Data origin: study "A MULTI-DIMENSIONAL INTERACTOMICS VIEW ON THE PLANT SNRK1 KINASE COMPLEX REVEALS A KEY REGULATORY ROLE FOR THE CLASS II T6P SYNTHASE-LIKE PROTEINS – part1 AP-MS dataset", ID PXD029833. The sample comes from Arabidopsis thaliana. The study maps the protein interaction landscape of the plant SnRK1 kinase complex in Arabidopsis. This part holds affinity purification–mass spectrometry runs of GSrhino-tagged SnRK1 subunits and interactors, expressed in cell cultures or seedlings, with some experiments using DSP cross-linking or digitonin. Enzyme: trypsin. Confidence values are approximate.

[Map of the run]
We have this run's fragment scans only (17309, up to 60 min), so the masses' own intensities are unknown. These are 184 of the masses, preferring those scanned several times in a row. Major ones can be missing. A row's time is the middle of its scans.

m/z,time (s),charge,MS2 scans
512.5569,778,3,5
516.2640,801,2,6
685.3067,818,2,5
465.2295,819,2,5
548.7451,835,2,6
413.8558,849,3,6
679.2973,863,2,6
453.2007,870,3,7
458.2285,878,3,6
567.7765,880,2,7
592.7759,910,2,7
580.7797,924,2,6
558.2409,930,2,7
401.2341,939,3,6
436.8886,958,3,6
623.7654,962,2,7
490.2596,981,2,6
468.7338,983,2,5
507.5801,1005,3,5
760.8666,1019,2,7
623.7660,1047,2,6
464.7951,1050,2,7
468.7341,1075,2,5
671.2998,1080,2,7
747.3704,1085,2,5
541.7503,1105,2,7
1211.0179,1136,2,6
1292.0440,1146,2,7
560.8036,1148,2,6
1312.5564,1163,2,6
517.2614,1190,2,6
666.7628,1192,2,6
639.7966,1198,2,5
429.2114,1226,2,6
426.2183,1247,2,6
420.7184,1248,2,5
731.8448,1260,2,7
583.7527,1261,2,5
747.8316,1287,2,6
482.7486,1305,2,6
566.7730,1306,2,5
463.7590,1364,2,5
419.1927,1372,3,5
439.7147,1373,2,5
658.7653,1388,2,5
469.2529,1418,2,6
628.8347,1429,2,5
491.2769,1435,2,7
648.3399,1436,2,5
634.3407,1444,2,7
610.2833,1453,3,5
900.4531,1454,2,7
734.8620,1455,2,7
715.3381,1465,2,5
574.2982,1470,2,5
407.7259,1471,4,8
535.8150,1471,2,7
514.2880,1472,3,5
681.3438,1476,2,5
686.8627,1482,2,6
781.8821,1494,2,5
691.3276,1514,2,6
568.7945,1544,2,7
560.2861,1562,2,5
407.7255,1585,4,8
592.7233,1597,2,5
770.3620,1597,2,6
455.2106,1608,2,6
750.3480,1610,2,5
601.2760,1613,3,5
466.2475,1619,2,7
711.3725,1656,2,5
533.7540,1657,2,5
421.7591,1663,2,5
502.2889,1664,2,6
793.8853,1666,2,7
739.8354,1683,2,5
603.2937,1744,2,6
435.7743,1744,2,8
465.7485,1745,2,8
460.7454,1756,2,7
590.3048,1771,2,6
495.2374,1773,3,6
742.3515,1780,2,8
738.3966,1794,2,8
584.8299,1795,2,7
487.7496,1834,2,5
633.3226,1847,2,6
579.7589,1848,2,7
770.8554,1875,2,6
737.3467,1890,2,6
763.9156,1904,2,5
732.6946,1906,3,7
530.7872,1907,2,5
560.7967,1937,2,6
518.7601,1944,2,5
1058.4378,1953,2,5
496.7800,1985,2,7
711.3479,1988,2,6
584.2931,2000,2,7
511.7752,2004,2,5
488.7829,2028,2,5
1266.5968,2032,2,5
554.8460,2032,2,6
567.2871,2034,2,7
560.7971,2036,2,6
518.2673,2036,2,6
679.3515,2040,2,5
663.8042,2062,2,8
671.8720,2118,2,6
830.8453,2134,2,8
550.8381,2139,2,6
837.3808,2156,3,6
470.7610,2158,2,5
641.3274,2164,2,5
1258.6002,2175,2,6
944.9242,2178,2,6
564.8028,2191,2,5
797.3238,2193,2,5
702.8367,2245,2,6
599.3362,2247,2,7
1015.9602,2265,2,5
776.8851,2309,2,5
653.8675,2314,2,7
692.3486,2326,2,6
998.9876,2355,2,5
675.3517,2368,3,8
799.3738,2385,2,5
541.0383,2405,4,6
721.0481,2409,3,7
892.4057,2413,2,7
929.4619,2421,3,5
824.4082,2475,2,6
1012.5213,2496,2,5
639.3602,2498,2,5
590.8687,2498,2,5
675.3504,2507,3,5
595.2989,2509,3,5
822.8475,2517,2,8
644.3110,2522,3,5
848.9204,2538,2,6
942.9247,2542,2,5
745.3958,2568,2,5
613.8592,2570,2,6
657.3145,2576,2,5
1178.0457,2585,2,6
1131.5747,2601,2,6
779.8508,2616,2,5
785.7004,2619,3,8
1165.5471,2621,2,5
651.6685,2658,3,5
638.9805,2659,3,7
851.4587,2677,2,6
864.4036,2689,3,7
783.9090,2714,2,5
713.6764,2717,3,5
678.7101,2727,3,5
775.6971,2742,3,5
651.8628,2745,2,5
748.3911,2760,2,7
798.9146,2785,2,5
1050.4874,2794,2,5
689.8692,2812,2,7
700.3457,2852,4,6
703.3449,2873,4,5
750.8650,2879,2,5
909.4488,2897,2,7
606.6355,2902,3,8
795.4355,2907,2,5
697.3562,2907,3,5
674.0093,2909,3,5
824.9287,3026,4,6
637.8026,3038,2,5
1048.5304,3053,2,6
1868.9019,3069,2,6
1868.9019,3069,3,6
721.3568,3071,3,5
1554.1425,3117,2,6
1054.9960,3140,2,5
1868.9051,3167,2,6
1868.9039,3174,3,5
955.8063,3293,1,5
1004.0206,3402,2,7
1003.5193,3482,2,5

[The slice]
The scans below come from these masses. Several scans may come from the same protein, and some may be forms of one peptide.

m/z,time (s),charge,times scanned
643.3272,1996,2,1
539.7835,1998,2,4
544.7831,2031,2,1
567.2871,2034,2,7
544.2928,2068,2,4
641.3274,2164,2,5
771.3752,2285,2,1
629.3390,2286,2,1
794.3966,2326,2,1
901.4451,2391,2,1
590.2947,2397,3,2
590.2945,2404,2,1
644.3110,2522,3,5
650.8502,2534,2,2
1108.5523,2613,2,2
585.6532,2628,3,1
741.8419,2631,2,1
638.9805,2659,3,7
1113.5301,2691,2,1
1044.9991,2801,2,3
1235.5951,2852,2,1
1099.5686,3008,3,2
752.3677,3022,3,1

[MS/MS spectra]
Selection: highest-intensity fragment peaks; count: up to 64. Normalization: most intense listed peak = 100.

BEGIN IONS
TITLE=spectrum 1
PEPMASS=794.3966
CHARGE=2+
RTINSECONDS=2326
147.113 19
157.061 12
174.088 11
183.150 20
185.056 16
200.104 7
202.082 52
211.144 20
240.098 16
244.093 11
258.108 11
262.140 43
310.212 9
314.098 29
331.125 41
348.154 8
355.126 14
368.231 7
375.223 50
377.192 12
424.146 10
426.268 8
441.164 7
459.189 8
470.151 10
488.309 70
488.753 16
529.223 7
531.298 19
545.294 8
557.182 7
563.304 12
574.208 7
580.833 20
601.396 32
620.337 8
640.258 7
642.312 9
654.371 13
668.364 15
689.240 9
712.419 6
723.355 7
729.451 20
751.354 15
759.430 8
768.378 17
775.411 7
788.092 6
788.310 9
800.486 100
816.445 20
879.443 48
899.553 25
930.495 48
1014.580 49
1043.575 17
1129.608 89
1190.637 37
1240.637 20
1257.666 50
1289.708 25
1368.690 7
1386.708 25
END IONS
Fragment annotation:
147.113,y1 +K
262.140,y2 +D
375.223,y3 +L
488.309,y4 +L
601.396,y5 +I
729.451,y6 +Q
800.486,y7 +A
899.553,y8 +V
1014.580,y9 +D
1129.608,y10 +D
1257.666,y11 +Q
1386.708,y12 +E
202.082,b2 +SN
331.125,b3 +E
459.189,b4 +Q
574.208,b5 +D
689.240,b6 +D
788.310,b7 +V
712.419,y6-NH3
1240.637,y11-NH3
620.337,y11-H2O++
1368.690,y12-H2O
185.056,b2-NH3
314.098,b3-NH3
557.182,b5-NH3
174.088,a2
200.104,internal AQ
240.098,internal EQ-H2O
244.093,internal NE
258.108,internal EQ
426.268,internal AQIL
What it could be:
* SNEQDDVAQILLDK (prob. 0.99)

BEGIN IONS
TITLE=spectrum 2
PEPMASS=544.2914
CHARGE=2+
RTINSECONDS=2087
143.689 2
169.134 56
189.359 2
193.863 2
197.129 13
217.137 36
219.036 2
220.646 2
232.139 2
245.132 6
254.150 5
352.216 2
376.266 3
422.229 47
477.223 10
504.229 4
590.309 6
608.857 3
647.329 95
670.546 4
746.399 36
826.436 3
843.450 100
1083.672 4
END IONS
Fragment annotation:
232.139,y2 +GR
477.223,y4 +NM
590.309,y5 +I
647.329,y6 +G
746.399,y7 +V
843.450,y8 +P
422.229,y8++
245.132,b2 +IM
217.137,a2
169.134,internal PV-CO
197.129,internal PV
254.150,internal PVG
What it could be:
* IMPVGINMGR (prob. 0.99)

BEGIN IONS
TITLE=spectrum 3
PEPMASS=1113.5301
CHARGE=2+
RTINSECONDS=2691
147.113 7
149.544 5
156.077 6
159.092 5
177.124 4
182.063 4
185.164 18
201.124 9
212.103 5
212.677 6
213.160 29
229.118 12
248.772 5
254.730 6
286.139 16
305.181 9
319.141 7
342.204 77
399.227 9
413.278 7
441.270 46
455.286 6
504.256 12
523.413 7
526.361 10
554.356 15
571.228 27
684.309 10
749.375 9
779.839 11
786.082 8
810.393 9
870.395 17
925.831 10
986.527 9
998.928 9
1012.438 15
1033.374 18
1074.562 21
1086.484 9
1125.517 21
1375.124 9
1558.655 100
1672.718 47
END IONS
Fragment annotation:
156.077,y1 +H
319.141,y2 +Y
571.228,y4 +HD
684.309,y5 +I
870.395,y6 +W
1558.655,y12
779.839,y12++
1672.718,y13 +N
213.160,b2 +VI
342.204,b3 +E
441.270,b4 +V
554.356,b5 +I
998.928,y16-NH3++
185.164,a2
413.278,a4
526.361,a5
201.124,internal EV-CO
212.103,internal NP
229.118,internal EV
455.286,internal IEVI
159.092,immonium W
What it could be:
* VIEVINPDDDFVWIHDYH (prob. 0.99)

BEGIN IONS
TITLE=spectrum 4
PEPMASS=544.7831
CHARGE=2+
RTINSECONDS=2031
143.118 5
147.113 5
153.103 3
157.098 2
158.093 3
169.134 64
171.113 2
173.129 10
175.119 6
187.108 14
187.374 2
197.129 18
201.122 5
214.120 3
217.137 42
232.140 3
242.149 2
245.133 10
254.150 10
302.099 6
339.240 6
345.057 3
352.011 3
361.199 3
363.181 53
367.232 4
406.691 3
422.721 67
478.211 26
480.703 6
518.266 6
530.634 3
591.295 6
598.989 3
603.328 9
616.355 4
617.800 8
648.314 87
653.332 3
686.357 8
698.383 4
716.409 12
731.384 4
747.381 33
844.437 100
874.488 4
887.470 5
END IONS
Relative to scan 2, the neutral mass is about 0.98 Da heavier. The peaks in common include that scan's b2 and y2. Moved by the same mass: that scan's y4 to 478.211, y5 to 591.295, y6 to 648.314, y7 to 747.381, y8 to 844.437.
Fragment annotation:
175.119,y1 +R
232.140,y2 +G
363.181,y3 +M
478.211,y4 +N(deam)
591.295,y5 +I
648.314,y6 +G
747.381,y7 +V
844.437,y8 +P
422.721,y8++
245.133,b2 +IM
158.093,y1-NH3
217.137,a2
143.118,internal GI-CO
157.098,internal VG
169.134,internal PV-CO
171.113,internal GI
197.129,internal PV
254.150,internal PVG
367.232,internal PVGI
What it could be:
* IMPVGIN(deam)MGR (prob. 0.99)

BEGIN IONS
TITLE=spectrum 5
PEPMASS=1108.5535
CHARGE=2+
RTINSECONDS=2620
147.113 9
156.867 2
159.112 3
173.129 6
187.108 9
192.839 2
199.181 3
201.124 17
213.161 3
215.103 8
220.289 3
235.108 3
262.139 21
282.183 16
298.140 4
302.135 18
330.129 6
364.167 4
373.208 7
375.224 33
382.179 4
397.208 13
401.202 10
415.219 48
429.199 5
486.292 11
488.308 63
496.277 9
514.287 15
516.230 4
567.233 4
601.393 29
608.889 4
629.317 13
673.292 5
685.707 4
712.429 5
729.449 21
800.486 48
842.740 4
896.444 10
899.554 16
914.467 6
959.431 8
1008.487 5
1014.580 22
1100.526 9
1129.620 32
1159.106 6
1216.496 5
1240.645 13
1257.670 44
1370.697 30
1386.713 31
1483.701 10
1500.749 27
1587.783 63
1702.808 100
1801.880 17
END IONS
Against scan 1, this peptide measures about 628.31 Da heavier. Shared peaks include scan 1's y5, y6, y7, y8, y9, y10, y11 and y12. Shifted by that mass: that scan's b3 to 959.431 (b9 here).
Fragment annotation:
147.113,y1 +K
262.139,y2 +D
375.224,y3 +L
488.308,y4 +L
601.393,y5 +I
729.449,y6 +Q
800.486,y7 +A
899.554,y8 +V
1014.580,y9 +D
1129.620,y10 +D
1257.670,y11 +Q
1386.713,y12 +E
1500.749,y13 +N
1587.783,y14 +S
1702.808,y15 +D
1801.880,y16 +V
1008.487,y18++ +VD
201.124,b2 +LS
415.219,b4 +VD
514.287,b5 +V
629.317,b6 +D
959.431,b9 +SNE
712.429,y6-NH3
1240.645,y11-NH3
282.183,b3-H2O
397.208,b4-H2O
496.277,b5-H2O
173.129,a2
486.292,a5
159.112,internal SV-CO
187.108,internal SV
215.103,internal VD
302.135,internal SVD
330.129,internal DVD
401.202,internal SVDV
429.199,internal VDVD
What it could be:
* LSVDVDSNEQDDVAQILLDK (prob. 0.99)

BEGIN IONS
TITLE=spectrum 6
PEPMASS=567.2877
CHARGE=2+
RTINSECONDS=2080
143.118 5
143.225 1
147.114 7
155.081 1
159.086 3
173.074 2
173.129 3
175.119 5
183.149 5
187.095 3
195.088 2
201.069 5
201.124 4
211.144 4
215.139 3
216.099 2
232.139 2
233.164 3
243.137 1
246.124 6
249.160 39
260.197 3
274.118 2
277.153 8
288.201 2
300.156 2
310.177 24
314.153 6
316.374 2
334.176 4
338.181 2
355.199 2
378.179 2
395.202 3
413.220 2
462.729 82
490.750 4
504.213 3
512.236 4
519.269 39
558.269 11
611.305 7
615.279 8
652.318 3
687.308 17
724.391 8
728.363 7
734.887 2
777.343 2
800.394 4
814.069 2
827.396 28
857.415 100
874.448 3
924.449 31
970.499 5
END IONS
Fragment annotation:
175.119,y1 +R
232.139,y2 +G
395.202,y3 +Y
558.269,y4 +Y
687.308,y5 +E
800.394,y6 +L
857.415,y7 +G
970.499,y8 +I
277.153,b2 +YI
334.176,b3 +G
378.179,y3-NH3
249.160,a2
300.156,internal GLE
What it could be:
* YIGLEYYGR (prob. 0.99)

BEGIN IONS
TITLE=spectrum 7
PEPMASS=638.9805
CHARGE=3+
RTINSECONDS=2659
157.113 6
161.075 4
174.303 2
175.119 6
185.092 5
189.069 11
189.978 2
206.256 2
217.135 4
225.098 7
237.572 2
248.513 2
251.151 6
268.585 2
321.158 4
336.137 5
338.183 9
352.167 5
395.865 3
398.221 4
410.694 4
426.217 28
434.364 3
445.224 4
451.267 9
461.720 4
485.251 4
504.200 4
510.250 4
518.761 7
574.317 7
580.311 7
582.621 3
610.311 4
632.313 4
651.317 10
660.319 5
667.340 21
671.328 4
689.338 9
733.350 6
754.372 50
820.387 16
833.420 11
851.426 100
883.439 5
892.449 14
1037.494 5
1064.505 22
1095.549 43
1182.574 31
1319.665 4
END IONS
Fragment annotation:
175.119,y1 +R
338.183,y2 +Y
451.267,y3 +I
580.311,y4 +E
667.340,y5 +S
754.372,y6 +S
851.426,y7 +P
426.217,y7++
1095.549,y9 +PF
1182.574,y10 +S
660.319,y11++ +H
892.449,y15++
189.069,b2 +MG
336.137,b3 +F
733.350,b6 +FLH
820.387,b7 +S
410.694,b7++
1064.505,b9 +PF
321.158,y2-NH3
833.420,y7-H2O
651.317,y11-H2O++
883.439,y15-H2O++
161.075,a2
185.092,internal SP
225.098,internal HS
251.151,internal LH
352.167,internal GFF
398.221,internal FLH
485.251,internal FLHS
What it could be:
* MGFFLHSPFPSSEIYR (prob. 0.99)

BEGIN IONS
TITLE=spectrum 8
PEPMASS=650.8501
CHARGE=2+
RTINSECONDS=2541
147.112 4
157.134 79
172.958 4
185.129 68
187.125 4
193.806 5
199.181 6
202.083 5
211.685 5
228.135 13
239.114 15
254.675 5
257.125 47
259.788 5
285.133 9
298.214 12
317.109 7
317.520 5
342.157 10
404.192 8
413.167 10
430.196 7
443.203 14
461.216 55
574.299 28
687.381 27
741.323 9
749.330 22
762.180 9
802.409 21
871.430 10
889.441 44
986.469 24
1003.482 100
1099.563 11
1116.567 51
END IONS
Fragment annotation:
257.125,y2 +HT
404.192,y3 +F
461.216,y4 +G
574.299,y5 +I
687.381,y6 +L
802.409,y7 +D
889.441,y8 +S
1003.482,y9 +N
1116.567,y10 +L
185.129,b2 +AL
298.214,b3 +L
239.114,y2-H2O
443.203,y4-H2O
871.430,y8-H2O
157.134,a2
202.083,internal NS
228.135,internal LN
285.133,internal FH
317.109,internal NSD
342.157,internal GFH
430.196,internal LNSD
What it could be:
* ALLNSDLIGFHT (prob. 0.99)

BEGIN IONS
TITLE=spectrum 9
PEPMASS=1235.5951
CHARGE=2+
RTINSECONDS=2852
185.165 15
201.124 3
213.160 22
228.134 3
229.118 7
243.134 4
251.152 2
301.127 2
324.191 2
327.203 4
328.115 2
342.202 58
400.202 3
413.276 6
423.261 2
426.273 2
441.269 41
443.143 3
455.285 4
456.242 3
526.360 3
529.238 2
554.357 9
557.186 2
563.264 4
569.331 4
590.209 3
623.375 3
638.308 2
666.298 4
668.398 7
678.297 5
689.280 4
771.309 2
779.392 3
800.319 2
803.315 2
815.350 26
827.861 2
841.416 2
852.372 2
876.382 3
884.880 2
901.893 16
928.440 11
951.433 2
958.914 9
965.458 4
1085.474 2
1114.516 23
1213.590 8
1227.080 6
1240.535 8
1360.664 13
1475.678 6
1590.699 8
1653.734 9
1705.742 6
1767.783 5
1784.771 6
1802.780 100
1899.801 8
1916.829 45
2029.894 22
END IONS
Relative to scan 3, the neutral mass is about 244.13 Da heavier. Shared peaks include that scan's b2, b3, b4 and b5. Moved by the same mass: scan 3's y1 to 400.202 (y3 here), y2 to 563.264 (y4 here), y4 to 815.350 (y6 here), y5 to 928.440 (y7 here), y6 to 1114.516 (y8 here).
Fragment annotation:
400.202,y3 +HLM
563.264,y4 +Y
678.297,y5 +D
815.350,y6 +H
928.440,y7 +I
1114.516,y8 +W
1213.590,y9 +V
1360.664,y10 +F
1475.678,y11 +D
1590.699,y12 +D
1705.742,y13 +D
1802.780,y14 +P
901.893,y14++
1916.829,y15 +N
958.914,y15++
2029.894,y16 +I
213.160,b2 +VI
342.202,b3 +E
441.269,b4 +V
554.357,b5 +I
668.398,b6 +N
1784.771,y14-H2O
1899.801,y15-NH3
324.191,b3-H2O
423.261,b4-H2O
185.165,a2
413.276,a4
526.360,a5
1227.080,parent-NH3++
201.124,internal EV-CO
228.134,internal IN
229.118,internal EV
243.134,internal IE
251.152,internal IH
301.127,internal YH
327.203,internal VIN
328.115,internal PDD
443.143,internal PDDD
455.285,internal IEVI
456.242,internal EVIN
529.238,internal IHDY
590.209,internal PDDDF
689.280,internal PDDDFV
What it could be:
* VIEVINPDDDFVWIHDYHLM (prob. 0.99)

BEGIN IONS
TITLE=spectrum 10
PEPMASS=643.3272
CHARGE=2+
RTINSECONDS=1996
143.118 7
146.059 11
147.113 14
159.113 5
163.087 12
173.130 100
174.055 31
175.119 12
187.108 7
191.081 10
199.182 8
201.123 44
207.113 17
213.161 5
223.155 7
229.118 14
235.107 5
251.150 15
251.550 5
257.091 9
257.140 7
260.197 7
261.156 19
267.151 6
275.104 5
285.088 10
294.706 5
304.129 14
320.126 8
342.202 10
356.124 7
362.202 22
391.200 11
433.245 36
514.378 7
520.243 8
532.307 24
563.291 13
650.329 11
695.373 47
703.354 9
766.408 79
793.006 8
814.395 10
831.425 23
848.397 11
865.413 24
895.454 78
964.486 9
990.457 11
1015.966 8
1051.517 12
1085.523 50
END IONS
Fragment annotation:
147.113,y1 +K
261.156,y2 +N
362.202,y3 +T
433.245,y4 +A
532.307,y5 +V
695.373,y6 +Y
766.408,y7 +A
895.454,y8 +E
1085.523,y9 +W(kyn)
201.123,b2 +SL
391.200,b3 +W(kyn)
520.243,b4 +E
173.130,a2
207.113,internal AY-CO
235.107,internal AY
320.126,internal W(kyn)E
What it could be:
* SLW(kyn)EAYVATNK (prob. 0.90)

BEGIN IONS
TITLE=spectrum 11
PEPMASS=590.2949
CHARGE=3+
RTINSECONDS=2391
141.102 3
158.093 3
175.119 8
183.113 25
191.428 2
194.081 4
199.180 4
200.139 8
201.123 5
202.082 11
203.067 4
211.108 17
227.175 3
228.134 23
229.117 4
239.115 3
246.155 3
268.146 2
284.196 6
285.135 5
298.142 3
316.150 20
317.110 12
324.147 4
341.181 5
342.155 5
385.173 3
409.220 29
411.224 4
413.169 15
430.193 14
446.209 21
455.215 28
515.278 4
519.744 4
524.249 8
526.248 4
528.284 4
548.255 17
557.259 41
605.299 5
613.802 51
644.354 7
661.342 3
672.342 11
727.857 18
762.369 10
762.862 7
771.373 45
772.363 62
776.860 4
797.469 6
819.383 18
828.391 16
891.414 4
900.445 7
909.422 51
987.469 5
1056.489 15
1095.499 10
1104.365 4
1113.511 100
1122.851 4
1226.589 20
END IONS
Fragment annotation:
175.119,y1 +R
246.155,y2 +A
409.220,y3 +Y
524.249,y4 +D
772.363,y6 +TF
909.422,y7 +H
455.215,y7++
1056.489,y8 +F
1113.511,y9 +G
557.259,y9++
1226.589,y10 +I
613.802,y10++
727.857,y12++ +DL
771.373,y13++ +S
828.391,y14++ +N
228.134,b2 +LN
430.193,b4 +SD
762.369,b13++
158.093,y1-NH3
891.414,y7-H2O
446.209,y7-H2O++
519.744,y8-H2O++
1095.499,y9-H2O
548.255,y9-H2O++
661.342,y11-H2O++
762.862,y13-NH3++
819.383,y14-H2O++
211.108,b2-NH3
298.142,b3-NH3
413.169,b4-NH3
526.248,b5-NH3
200.139,a2
199.180,internal LI-CO
201.123,internal DL-CO
202.082,internal NS
203.067,internal SD
227.175,internal LI
229.117,internal DL
239.115,internal HT
284.196,internal LIG
285.135,internal FH
316.150,internal SDL
317.110,internal NSD
342.155,internal GFH
What it could be:
* LNSDLIGFHTFDYAR (prob. 0.99)

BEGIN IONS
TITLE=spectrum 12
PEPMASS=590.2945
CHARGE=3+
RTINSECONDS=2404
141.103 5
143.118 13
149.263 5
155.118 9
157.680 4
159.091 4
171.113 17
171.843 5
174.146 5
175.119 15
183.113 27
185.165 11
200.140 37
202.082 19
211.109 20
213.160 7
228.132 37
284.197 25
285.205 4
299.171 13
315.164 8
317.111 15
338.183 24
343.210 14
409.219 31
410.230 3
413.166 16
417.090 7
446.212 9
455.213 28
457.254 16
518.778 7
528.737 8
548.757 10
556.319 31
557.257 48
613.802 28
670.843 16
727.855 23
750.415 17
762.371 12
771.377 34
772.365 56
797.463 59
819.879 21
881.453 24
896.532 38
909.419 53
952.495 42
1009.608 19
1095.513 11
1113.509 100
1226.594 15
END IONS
The same precursor as scan 11 and at about the same time. Shared peaks include scan 11's y7, y7++, y9, y9++, y10, y10++, y12++ and y13++.
Fragment annotation:
175.119,y1 +R
409.219,y3 +YA
772.365,y6 +TFD
909.419,y7 +H
455.213,y7++
1113.509,y9 +GF
557.257,y9++
1226.594,y10 +I
613.802,y10++
727.855,y12++ +DL
771.377,y13++ +S
228.132,b2 +LN
315.164,b3 +S
762.371,b13++
446.212,y7-H2O++
1095.513,y9-H2O
819.879,y14-NH3++
211.109,b2-NH3
413.166,b4-NH3
200.140,a2
143.118,internal IG-CO
171.113,internal IG
202.082,internal NS
284.197,internal LIG
317.111,internal NSD
What it could be:
* LNSDLIGFHTFDYAR (prob. 0.99)

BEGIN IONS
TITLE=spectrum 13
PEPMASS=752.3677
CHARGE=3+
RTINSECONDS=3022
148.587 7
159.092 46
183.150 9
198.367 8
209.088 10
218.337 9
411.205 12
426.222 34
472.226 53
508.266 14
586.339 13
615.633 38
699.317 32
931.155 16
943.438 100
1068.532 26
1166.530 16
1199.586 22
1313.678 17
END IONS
Fragment annotation:
426.222,y4
699.317,y7 +SAD
943.438,y9 +PF
472.226,y9++
615.633,y16+++
411.205,b3 +(pyro)-QIW
1068.532,b8
1199.586,b9 +M
159.092,immonium W
What it could be:
* (pyro)-QIWPLFHYMLPFSADHGGR (prob. 0.90)

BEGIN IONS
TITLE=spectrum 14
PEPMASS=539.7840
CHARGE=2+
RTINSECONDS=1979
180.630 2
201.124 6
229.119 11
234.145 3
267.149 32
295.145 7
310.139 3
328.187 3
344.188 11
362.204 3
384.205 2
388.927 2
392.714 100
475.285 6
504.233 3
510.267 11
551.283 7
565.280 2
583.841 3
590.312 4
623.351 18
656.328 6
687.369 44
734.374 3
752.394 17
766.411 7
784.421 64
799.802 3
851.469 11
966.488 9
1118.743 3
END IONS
Fragment annotation:
234.145,y2 +SK
362.204,y3 +Q
475.285,y4 +L
590.312,y5 +D
687.369,y6 +P
344.188,y6++
784.421,y7 +P
392.714,y7++
295.145,b2 +FF
766.411,y7-H2O
384.205,y7-NH3++
267.149,a2
201.124,internal DL-CO
229.119,internal DL
310.139,internal PPD
551.283,internal PPDLQ
What it could be:
* FFPPDLQSK (prob. 0.99)

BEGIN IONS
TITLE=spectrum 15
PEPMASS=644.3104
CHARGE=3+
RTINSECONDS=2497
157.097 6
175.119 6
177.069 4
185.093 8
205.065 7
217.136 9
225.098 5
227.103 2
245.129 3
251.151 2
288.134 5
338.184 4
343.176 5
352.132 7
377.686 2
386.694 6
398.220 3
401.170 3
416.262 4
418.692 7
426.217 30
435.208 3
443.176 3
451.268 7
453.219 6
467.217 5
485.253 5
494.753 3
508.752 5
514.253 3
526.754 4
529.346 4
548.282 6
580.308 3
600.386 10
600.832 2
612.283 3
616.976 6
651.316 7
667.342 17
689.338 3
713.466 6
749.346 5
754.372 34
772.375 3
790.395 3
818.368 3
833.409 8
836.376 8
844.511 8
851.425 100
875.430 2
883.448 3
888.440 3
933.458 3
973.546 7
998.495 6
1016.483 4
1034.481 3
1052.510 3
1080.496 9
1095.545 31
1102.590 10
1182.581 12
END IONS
Relative to scan 7, this peptide measures about 15.99 Da heavier. Recurring here: that scan's y3, y4, y5, y6, y7, y7++, y9 and y10. Shifted by that mass, divided by the ion's charge: that scan's b2 to 205.065, b3 to 352.132, b6 to 749.346, b7 to 836.376, b7++ to 418.692.
Fragment annotation:
175.119,y1 +R
338.184,y2 +Y
451.268,y3 +I
580.308,y4 +E
667.342,y5 +S
754.372,y6 +S
377.686,y6++
851.425,y7 +P
426.217,y7++
998.495,y8 +F
1095.545,y9 +P
548.282,y9++
1182.581,y10 +S
790.395,y13++ +FLH
205.065,b2 +M(ox)G
352.132,b3 +F
612.283,b5 +FL
749.346,b6 +H
836.376,b7 +S
418.692,b7++
467.217,b8++ +P
1080.496,b9 +F
833.409,y7-H2O
651.316,y11-H2O++
883.448,y15-H2O++
288.134,b3-CH4SO
772.375,b7-CH4SO
818.368,b7-H2O
177.069,a2
1052.510,a9
157.097,internal SP-CO
185.093,internal SP
225.098,internal HS
245.129,internal PF
251.151,internal LH
398.220,internal FLH
401.170,internal PSSE
485.253,internal FLHS
514.253,internal PSSEI
What it could be:
* M(ox)GFFLHSPFPSSEIYR (prob. 0.99)

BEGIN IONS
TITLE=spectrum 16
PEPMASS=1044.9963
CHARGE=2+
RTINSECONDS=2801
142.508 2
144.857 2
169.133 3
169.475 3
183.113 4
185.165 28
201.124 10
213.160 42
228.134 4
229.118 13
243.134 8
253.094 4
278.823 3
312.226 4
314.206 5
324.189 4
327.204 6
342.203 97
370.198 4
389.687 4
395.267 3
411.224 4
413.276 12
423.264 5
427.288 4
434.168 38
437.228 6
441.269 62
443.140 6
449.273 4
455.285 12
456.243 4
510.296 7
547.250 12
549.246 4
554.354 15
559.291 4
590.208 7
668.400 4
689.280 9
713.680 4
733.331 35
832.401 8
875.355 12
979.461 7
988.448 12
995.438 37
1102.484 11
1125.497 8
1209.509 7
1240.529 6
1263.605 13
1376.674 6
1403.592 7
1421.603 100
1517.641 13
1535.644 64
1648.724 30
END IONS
Relative to scan 3, this peptide measures about 137.07 Da lighter. Shared peaks include that scan's b2, b3, b4 and b5. Moved by the same mass: scan 3's y4 to 434.168 (y3 here), y5 to 547.250 (y4 here), y6 to 733.331 (y5 here), y12 to 1421.603 (y11 here), y13 to 1535.644 (y12 here).
Fragment annotation:
434.168,y3 +HDY
547.250,y4 +I
733.331,y5 +W
832.401,y6 +V
979.461,y7 +F
1209.509,y9 +DD
1421.603,y11 +PD
1535.644,y12 +N
1648.724,y13 +I
213.160,b2 +VI
342.203,b3 +E
441.269,b4 +V
554.354,b5 +I
668.400,b6 +N
1403.592,y11-H2O
1517.641,y12-H2O
324.189,b3-H2O
423.264,b4-H2O
185.165,a2
314.206,a3
413.276,a4
201.124,internal EV-CO
228.134,internal IN
229.118,internal EV
243.134,internal IE
253.094,internal HD
327.204,internal VIN
437.228,internal WIH
443.140,internal PDDD
455.285,internal IEVI
456.243,internal EVIN
590.208,internal PDDDF
689.280,internal PDDDFV
What it could be:
* VIEVINPDDDFVWIHDY (prob. 0.99)

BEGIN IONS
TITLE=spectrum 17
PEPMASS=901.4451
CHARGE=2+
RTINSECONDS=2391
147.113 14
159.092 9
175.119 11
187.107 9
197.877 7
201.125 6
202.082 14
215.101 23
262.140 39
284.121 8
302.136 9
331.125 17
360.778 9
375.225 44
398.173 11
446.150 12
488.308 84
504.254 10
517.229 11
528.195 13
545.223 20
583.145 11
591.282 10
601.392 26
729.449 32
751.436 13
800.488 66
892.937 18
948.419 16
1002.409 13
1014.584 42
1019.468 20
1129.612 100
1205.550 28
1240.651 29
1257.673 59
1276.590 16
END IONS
Compared with scan 1, this peptide measures about 214.10 Da heavier. Shared peaks include scan 1's y3, y4, y5, y6, y7, y9, y10 and y11. Shifted by that mass: that scan's b3 to 545.223 (b5 here), b7 to 1002.409 (b9 here).
Fragment annotation:
147.113,y1 +K
262.140,y2 +D
375.225,y3 +L
488.308,y4 +L
601.392,y5 +I
729.449,y6 +Q
800.488,y7 +A
1014.584,y9 +DV
1129.612,y10 +D
1257.673,y11 +Q
215.101,b2 +VD
302.136,b3 +S
545.223,b5 +NE
1002.409,b9
1240.651,y11-NH3
284.121,b3-H2O
528.195,b5-NH3
187.107,a2
517.229,a5
892.937,parent-NH3++
202.082,internal SN
331.125,internal SNE
446.150,internal DSNE
What it could be:
* VDSNEQDDVAQILLDK (prob. 0.99)

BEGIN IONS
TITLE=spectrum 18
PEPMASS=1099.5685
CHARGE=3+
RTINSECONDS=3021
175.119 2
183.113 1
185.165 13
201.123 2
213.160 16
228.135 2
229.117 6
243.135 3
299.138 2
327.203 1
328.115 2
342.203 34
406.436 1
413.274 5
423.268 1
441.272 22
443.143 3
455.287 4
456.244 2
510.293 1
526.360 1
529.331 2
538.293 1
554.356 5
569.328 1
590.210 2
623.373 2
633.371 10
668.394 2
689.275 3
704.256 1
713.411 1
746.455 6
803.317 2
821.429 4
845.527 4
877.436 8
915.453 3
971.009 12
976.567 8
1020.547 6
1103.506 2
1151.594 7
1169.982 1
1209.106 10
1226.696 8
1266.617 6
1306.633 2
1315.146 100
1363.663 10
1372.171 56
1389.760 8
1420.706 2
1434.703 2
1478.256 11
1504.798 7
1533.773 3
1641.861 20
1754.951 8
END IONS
Relative to scan 9, the neutral mass is about 826.51 Da heavier. Shared peaks include scan 9's b2, b3, b4, b5 and b6. Shifted by that mass: that scan's y3 to 1226.696 (y10 here), y4 to 1389.760 (y11 here), y5 to 1504.798 (y12 here), y6 to 1641.861 (y13 here), y7 to 1754.951 (y14 here).
Fragment annotation:
175.119,y1 +R
633.371,y5
746.455,y6 +L
845.527,y7 +V
423.268,y7++
976.567,y8 +M
1226.696,y10 +HL
1389.760,y11 +Y
1504.798,y12 +D
1641.861,y13 +H
821.429,y13++
1754.951,y14 +I
971.009,y15++ +W
1020.547,y16++ +V
1151.594,y18++ +DF
1209.106,y19++ +D
1266.617,y20++ +D
1315.146,y21++ +P
1372.171,y22++ +N
1478.256,y24++ +VI
213.160,b2 +VI
342.203,b3 +E
441.272,b4 +V
554.356,b5 +I
668.394,b6 +N
1306.633,y21-NH3++
1363.663,y22-NH3++
1533.773,y25-H2O++
185.165,a2
413.274,a4
526.360,a5
201.123,internal EV-CO
228.135,internal IN
229.117,internal EV
243.135,internal IE
327.203,internal VIN
328.115,internal PDD
443.143,internal PDDD
455.287,internal IEVI
456.244,internal EVIN
590.210,internal PDDDF
689.275,internal PDDDFV
What it could be:
* VIEVINPDDDFVWIHDYHLMVLPTFLR (prob. 0.99)

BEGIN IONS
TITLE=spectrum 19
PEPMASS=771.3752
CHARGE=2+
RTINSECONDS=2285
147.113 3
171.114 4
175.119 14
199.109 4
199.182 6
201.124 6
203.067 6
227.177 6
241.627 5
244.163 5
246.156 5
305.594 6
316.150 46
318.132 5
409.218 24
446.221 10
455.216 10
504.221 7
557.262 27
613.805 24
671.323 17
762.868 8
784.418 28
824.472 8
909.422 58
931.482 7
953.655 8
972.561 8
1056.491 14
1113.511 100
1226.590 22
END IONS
Compared with scan 12, this peptide measures about 227.13 Da lighter. Shared peaks include scan 12's y1, y3, y7, y7++, y9, y9++, y10 and y10++.
Fragment annotation:
175.119,y1 +R
246.156,y2 +A
409.218,y3 +Y
671.323,y5 +FD
909.422,y7 +HT
455.216,y7++
1056.491,y8 +F
1113.511,y9 +G
557.262,y9++
1226.590,y10 +I
613.805,y10++
203.067,b2 +SD
316.150,b3 +L
762.868,parent-NH3++
171.114,internal IG
199.182,internal LI-CO
227.177,internal LI
What it could be:
* SDLIGFHTFDYAR (prob. 0.99)

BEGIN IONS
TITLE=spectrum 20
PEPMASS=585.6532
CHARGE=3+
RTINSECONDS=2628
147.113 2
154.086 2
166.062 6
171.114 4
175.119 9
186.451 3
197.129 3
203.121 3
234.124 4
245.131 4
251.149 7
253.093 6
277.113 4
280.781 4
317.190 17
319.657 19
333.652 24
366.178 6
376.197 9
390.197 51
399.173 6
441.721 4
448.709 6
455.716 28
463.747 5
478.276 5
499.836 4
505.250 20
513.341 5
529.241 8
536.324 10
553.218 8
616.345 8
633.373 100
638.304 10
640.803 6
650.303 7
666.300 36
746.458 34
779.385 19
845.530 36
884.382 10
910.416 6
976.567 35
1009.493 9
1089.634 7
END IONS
Relative to scan 18, the neutral mass is about 1541.75 Da lighter. The peaks in common include that scan's y1, y5, y6, y7 and y8.
Fragment annotation:
175.119,y1 +R
536.324,y4 +TFL
633.373,y5 +P
317.190,y5++
746.458,y6 +L
845.530,y7 +V
976.567,y8 +M
251.149,b2 +IH
366.178,b3 +D
529.241,b4 +Y
666.300,b5 +H
333.652,b5++
779.385,b6 +L
390.197,b6++
455.716,b7++ +M
1009.493,b8 +V
505.250,b8++
616.345,y5-NH3
638.304,a5
245.131,internal LM
253.093,internal HD
553.218,internal HDYH
What it could be:
* IHDYHLMVLPTFLR (prob. 0.99)

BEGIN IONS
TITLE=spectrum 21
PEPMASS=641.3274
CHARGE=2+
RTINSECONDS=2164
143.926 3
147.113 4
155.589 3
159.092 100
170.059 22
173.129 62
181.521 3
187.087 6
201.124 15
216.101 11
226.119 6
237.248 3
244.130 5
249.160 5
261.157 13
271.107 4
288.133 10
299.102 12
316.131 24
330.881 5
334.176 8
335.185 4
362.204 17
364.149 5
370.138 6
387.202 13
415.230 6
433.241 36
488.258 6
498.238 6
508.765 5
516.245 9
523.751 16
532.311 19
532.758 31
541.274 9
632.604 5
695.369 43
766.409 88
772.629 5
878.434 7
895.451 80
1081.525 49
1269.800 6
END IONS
Against scan 10, this peptide measures about 4.00 Da lighter. Shared peaks include scan 10's y1, y2, y3, y4, y5, y6, y7 and y8. Shifted by that mass: scan 10's b3 to 387.202, b4 to 516.245, y9 to 1081.525.
Fragment annotation:
147.113,y1 +K
261.157,y2 +N
362.204,y3 +T
433.241,y4 +A
532.311,y5 +V
695.369,y6 +Y
766.409,y7 +A
895.451,y8 +E
1081.525,y9 +W
541.274,y9++
201.124,b2 +SL
387.202,b3 +W
516.245,b4 +E
244.130,y2-NH3
415.230,y4-H2O
878.434,y8-NH3
532.758,y9-NH3++
498.238,b4-H2O
173.129,a2
288.133,internal WE-CO
316.131,internal WE
334.176,internal AYV
364.149,internal EAY
159.092,immonium W
What it could be:
* SLWEAYVATNK (prob. 0.99)

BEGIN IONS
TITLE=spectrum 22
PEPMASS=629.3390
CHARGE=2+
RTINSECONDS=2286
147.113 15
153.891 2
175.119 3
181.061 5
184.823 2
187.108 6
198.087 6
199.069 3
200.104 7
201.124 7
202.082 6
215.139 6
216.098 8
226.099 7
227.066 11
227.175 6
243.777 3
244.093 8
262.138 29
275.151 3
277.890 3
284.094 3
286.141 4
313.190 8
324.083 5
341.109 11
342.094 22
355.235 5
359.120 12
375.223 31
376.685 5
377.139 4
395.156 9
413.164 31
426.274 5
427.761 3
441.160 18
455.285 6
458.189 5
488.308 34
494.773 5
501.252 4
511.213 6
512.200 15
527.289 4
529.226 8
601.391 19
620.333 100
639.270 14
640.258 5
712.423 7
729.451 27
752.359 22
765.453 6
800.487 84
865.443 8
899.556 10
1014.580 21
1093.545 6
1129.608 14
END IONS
Against scan 1, this peptide measures about 330.12 Da lighter. Shared peaks include that scan's y3, y4, y5, y6, y7, y8, y9 and y10. Moved by the same mass: scan 1's b5 to 244.093 (b2 here), b6 to 359.120 (b3 here), b7 to 458.189 (b4 here).
Fragment annotation:
147.113,y1 +K
262.138,y2 +D
375.223,y3 +L
488.308,y4 +L
601.391,y5 +I
729.451,y6 +Q
800.487,y7 +A
899.556,y8 +V
1014.580,y9 +D
1129.608,y10 +D
244.093,b2 +QD
359.120,b3 +D
458.189,b4 +V
529.226,b5 +A
712.423,y6-NH3
227.066,b2-NH3
341.109,b3-H2O
342.094,b3-NH3
441.160,b4-NH3
511.213,b5-H2O
512.200,b5-NH3
639.270,b6-H2O
640.258,b6-NH3
752.359,b7-H2O
865.443,b8-H2O
1093.545,b10-H2O
216.098,a2
620.333,parent-H2O++
200.104,internal AQ
227.175,internal IL
286.141,internal DVA
355.235,internal QIL
426.274,internal AQIL
455.285,internal ILLD
What it could be:
* QDDVAQILLDK (prob. 0.99)

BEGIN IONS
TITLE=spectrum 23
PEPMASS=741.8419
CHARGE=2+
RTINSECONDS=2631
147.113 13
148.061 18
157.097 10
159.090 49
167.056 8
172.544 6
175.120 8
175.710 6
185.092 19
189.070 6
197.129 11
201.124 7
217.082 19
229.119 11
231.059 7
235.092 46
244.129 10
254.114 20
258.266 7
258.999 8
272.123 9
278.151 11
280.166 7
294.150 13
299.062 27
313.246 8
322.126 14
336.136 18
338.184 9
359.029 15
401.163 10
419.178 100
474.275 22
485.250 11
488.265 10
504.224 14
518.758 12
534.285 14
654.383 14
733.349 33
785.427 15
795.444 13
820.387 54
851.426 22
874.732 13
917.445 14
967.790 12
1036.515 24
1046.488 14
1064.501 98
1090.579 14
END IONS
Relative to scan 7, this peptide measures about 432.25 Da lighter. Shared peaks include that scan's b2, b3, b6, b7 and b9. Moved by the same mass: scan 7's y4 to 148.061 (y1 here), y5 to 235.092 (y2 here), y6 to 322.126 (y3 here), y7 to 419.178 (y4 here).
Fragment annotation:
148.061,y1 +E
235.092,y2 +S
322.126,y3 +S
419.178,y4 +P
189.070,b2 +MG
336.136,b3 +F
733.349,b6 +FLH
820.387,b7 +S
917.445,b8 +P
1064.501,b9 +F
217.082,y2-H2O
401.163,y4-H2O
1046.488,b9-H2O
1036.515,a9
157.097,internal SP-CO
185.092,internal SP
254.114,internal PSS-H2O
272.123,internal PSS
338.184,internal LHS
485.250,internal FLHS
What it could be:
* MGFFLHSPFPSSE (prob. 0.99)

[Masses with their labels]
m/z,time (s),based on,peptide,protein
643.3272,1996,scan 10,SLW(kyn)EAYVATNK,TPS7
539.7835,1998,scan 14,FFPPDLQSK,TPS7
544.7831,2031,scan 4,IMPVGIN(deam)MGR,TPS7
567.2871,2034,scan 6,YIGLEYYGR,TPS7 (or a close relative)
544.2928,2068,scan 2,IMPVGINMGR,TPS7
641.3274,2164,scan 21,SLWEAYVATNK,TPS7
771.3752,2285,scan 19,SDLIGFHTFDYAR,TPS7 (or a close relative)
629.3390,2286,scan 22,QDDVAQILLDK,TPS7
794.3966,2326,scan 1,SNEQDDVAQILLDK,TPS7
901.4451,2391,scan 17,VDSNEQDDVAQILLDK,TPS7
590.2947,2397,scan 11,LNSDLIGFHTFDYAR,TPS7 (or a close relative)
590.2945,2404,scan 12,LNSDLIGFHTFDYAR,TPS7 (or a close relative)
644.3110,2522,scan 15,M(ox)GFFLHSPFPSSEIYR,TPS7
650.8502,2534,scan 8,ALLNSDLIGFHT,TPS7 (or a close relative)
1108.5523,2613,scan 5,LSVDVDSNEQDDVAQILLDK,TPS7
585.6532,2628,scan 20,IHDYHLMVLPTFLR,TPS7 (or a close relative)
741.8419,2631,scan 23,MGFFLHSPFPSSE,TPS7
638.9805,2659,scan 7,MGFFLHSPFPSSEIYR,TPS7
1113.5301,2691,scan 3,VIEVINPDDDFVWIHDYH,TPS7
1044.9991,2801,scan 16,VIEVINPDDDFVWIHDY,TPS7
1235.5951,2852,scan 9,VIEVINPDDDFVWIHDYHLM,TPS7
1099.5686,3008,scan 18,VIEVINPDDDFVWIHDYHLMVLPTFLR,TPS7
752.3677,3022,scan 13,(pyro)-QIWPLFHYMLPFSADHGGR,TPS7

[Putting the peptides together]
- Scans 1, 2, 3, 4, 5, 6, 7, 8, 9, 10, 11, 12, 13, 14, 15, 16, 17, 18, 19, 20, 21, 22 and 23: 19 peptides of Probable alpha,alpha-trehalose-phosphate synthase [UDP-forming] 7 (TPS7, Q9LMI0). These scans cover residues 108-127, 134-142, 151-169, 173-183, 189-215, 223-238, 249-265, 285-293 and 299-308 of its 851 residues. 5 of the peptides could also come from a close relative.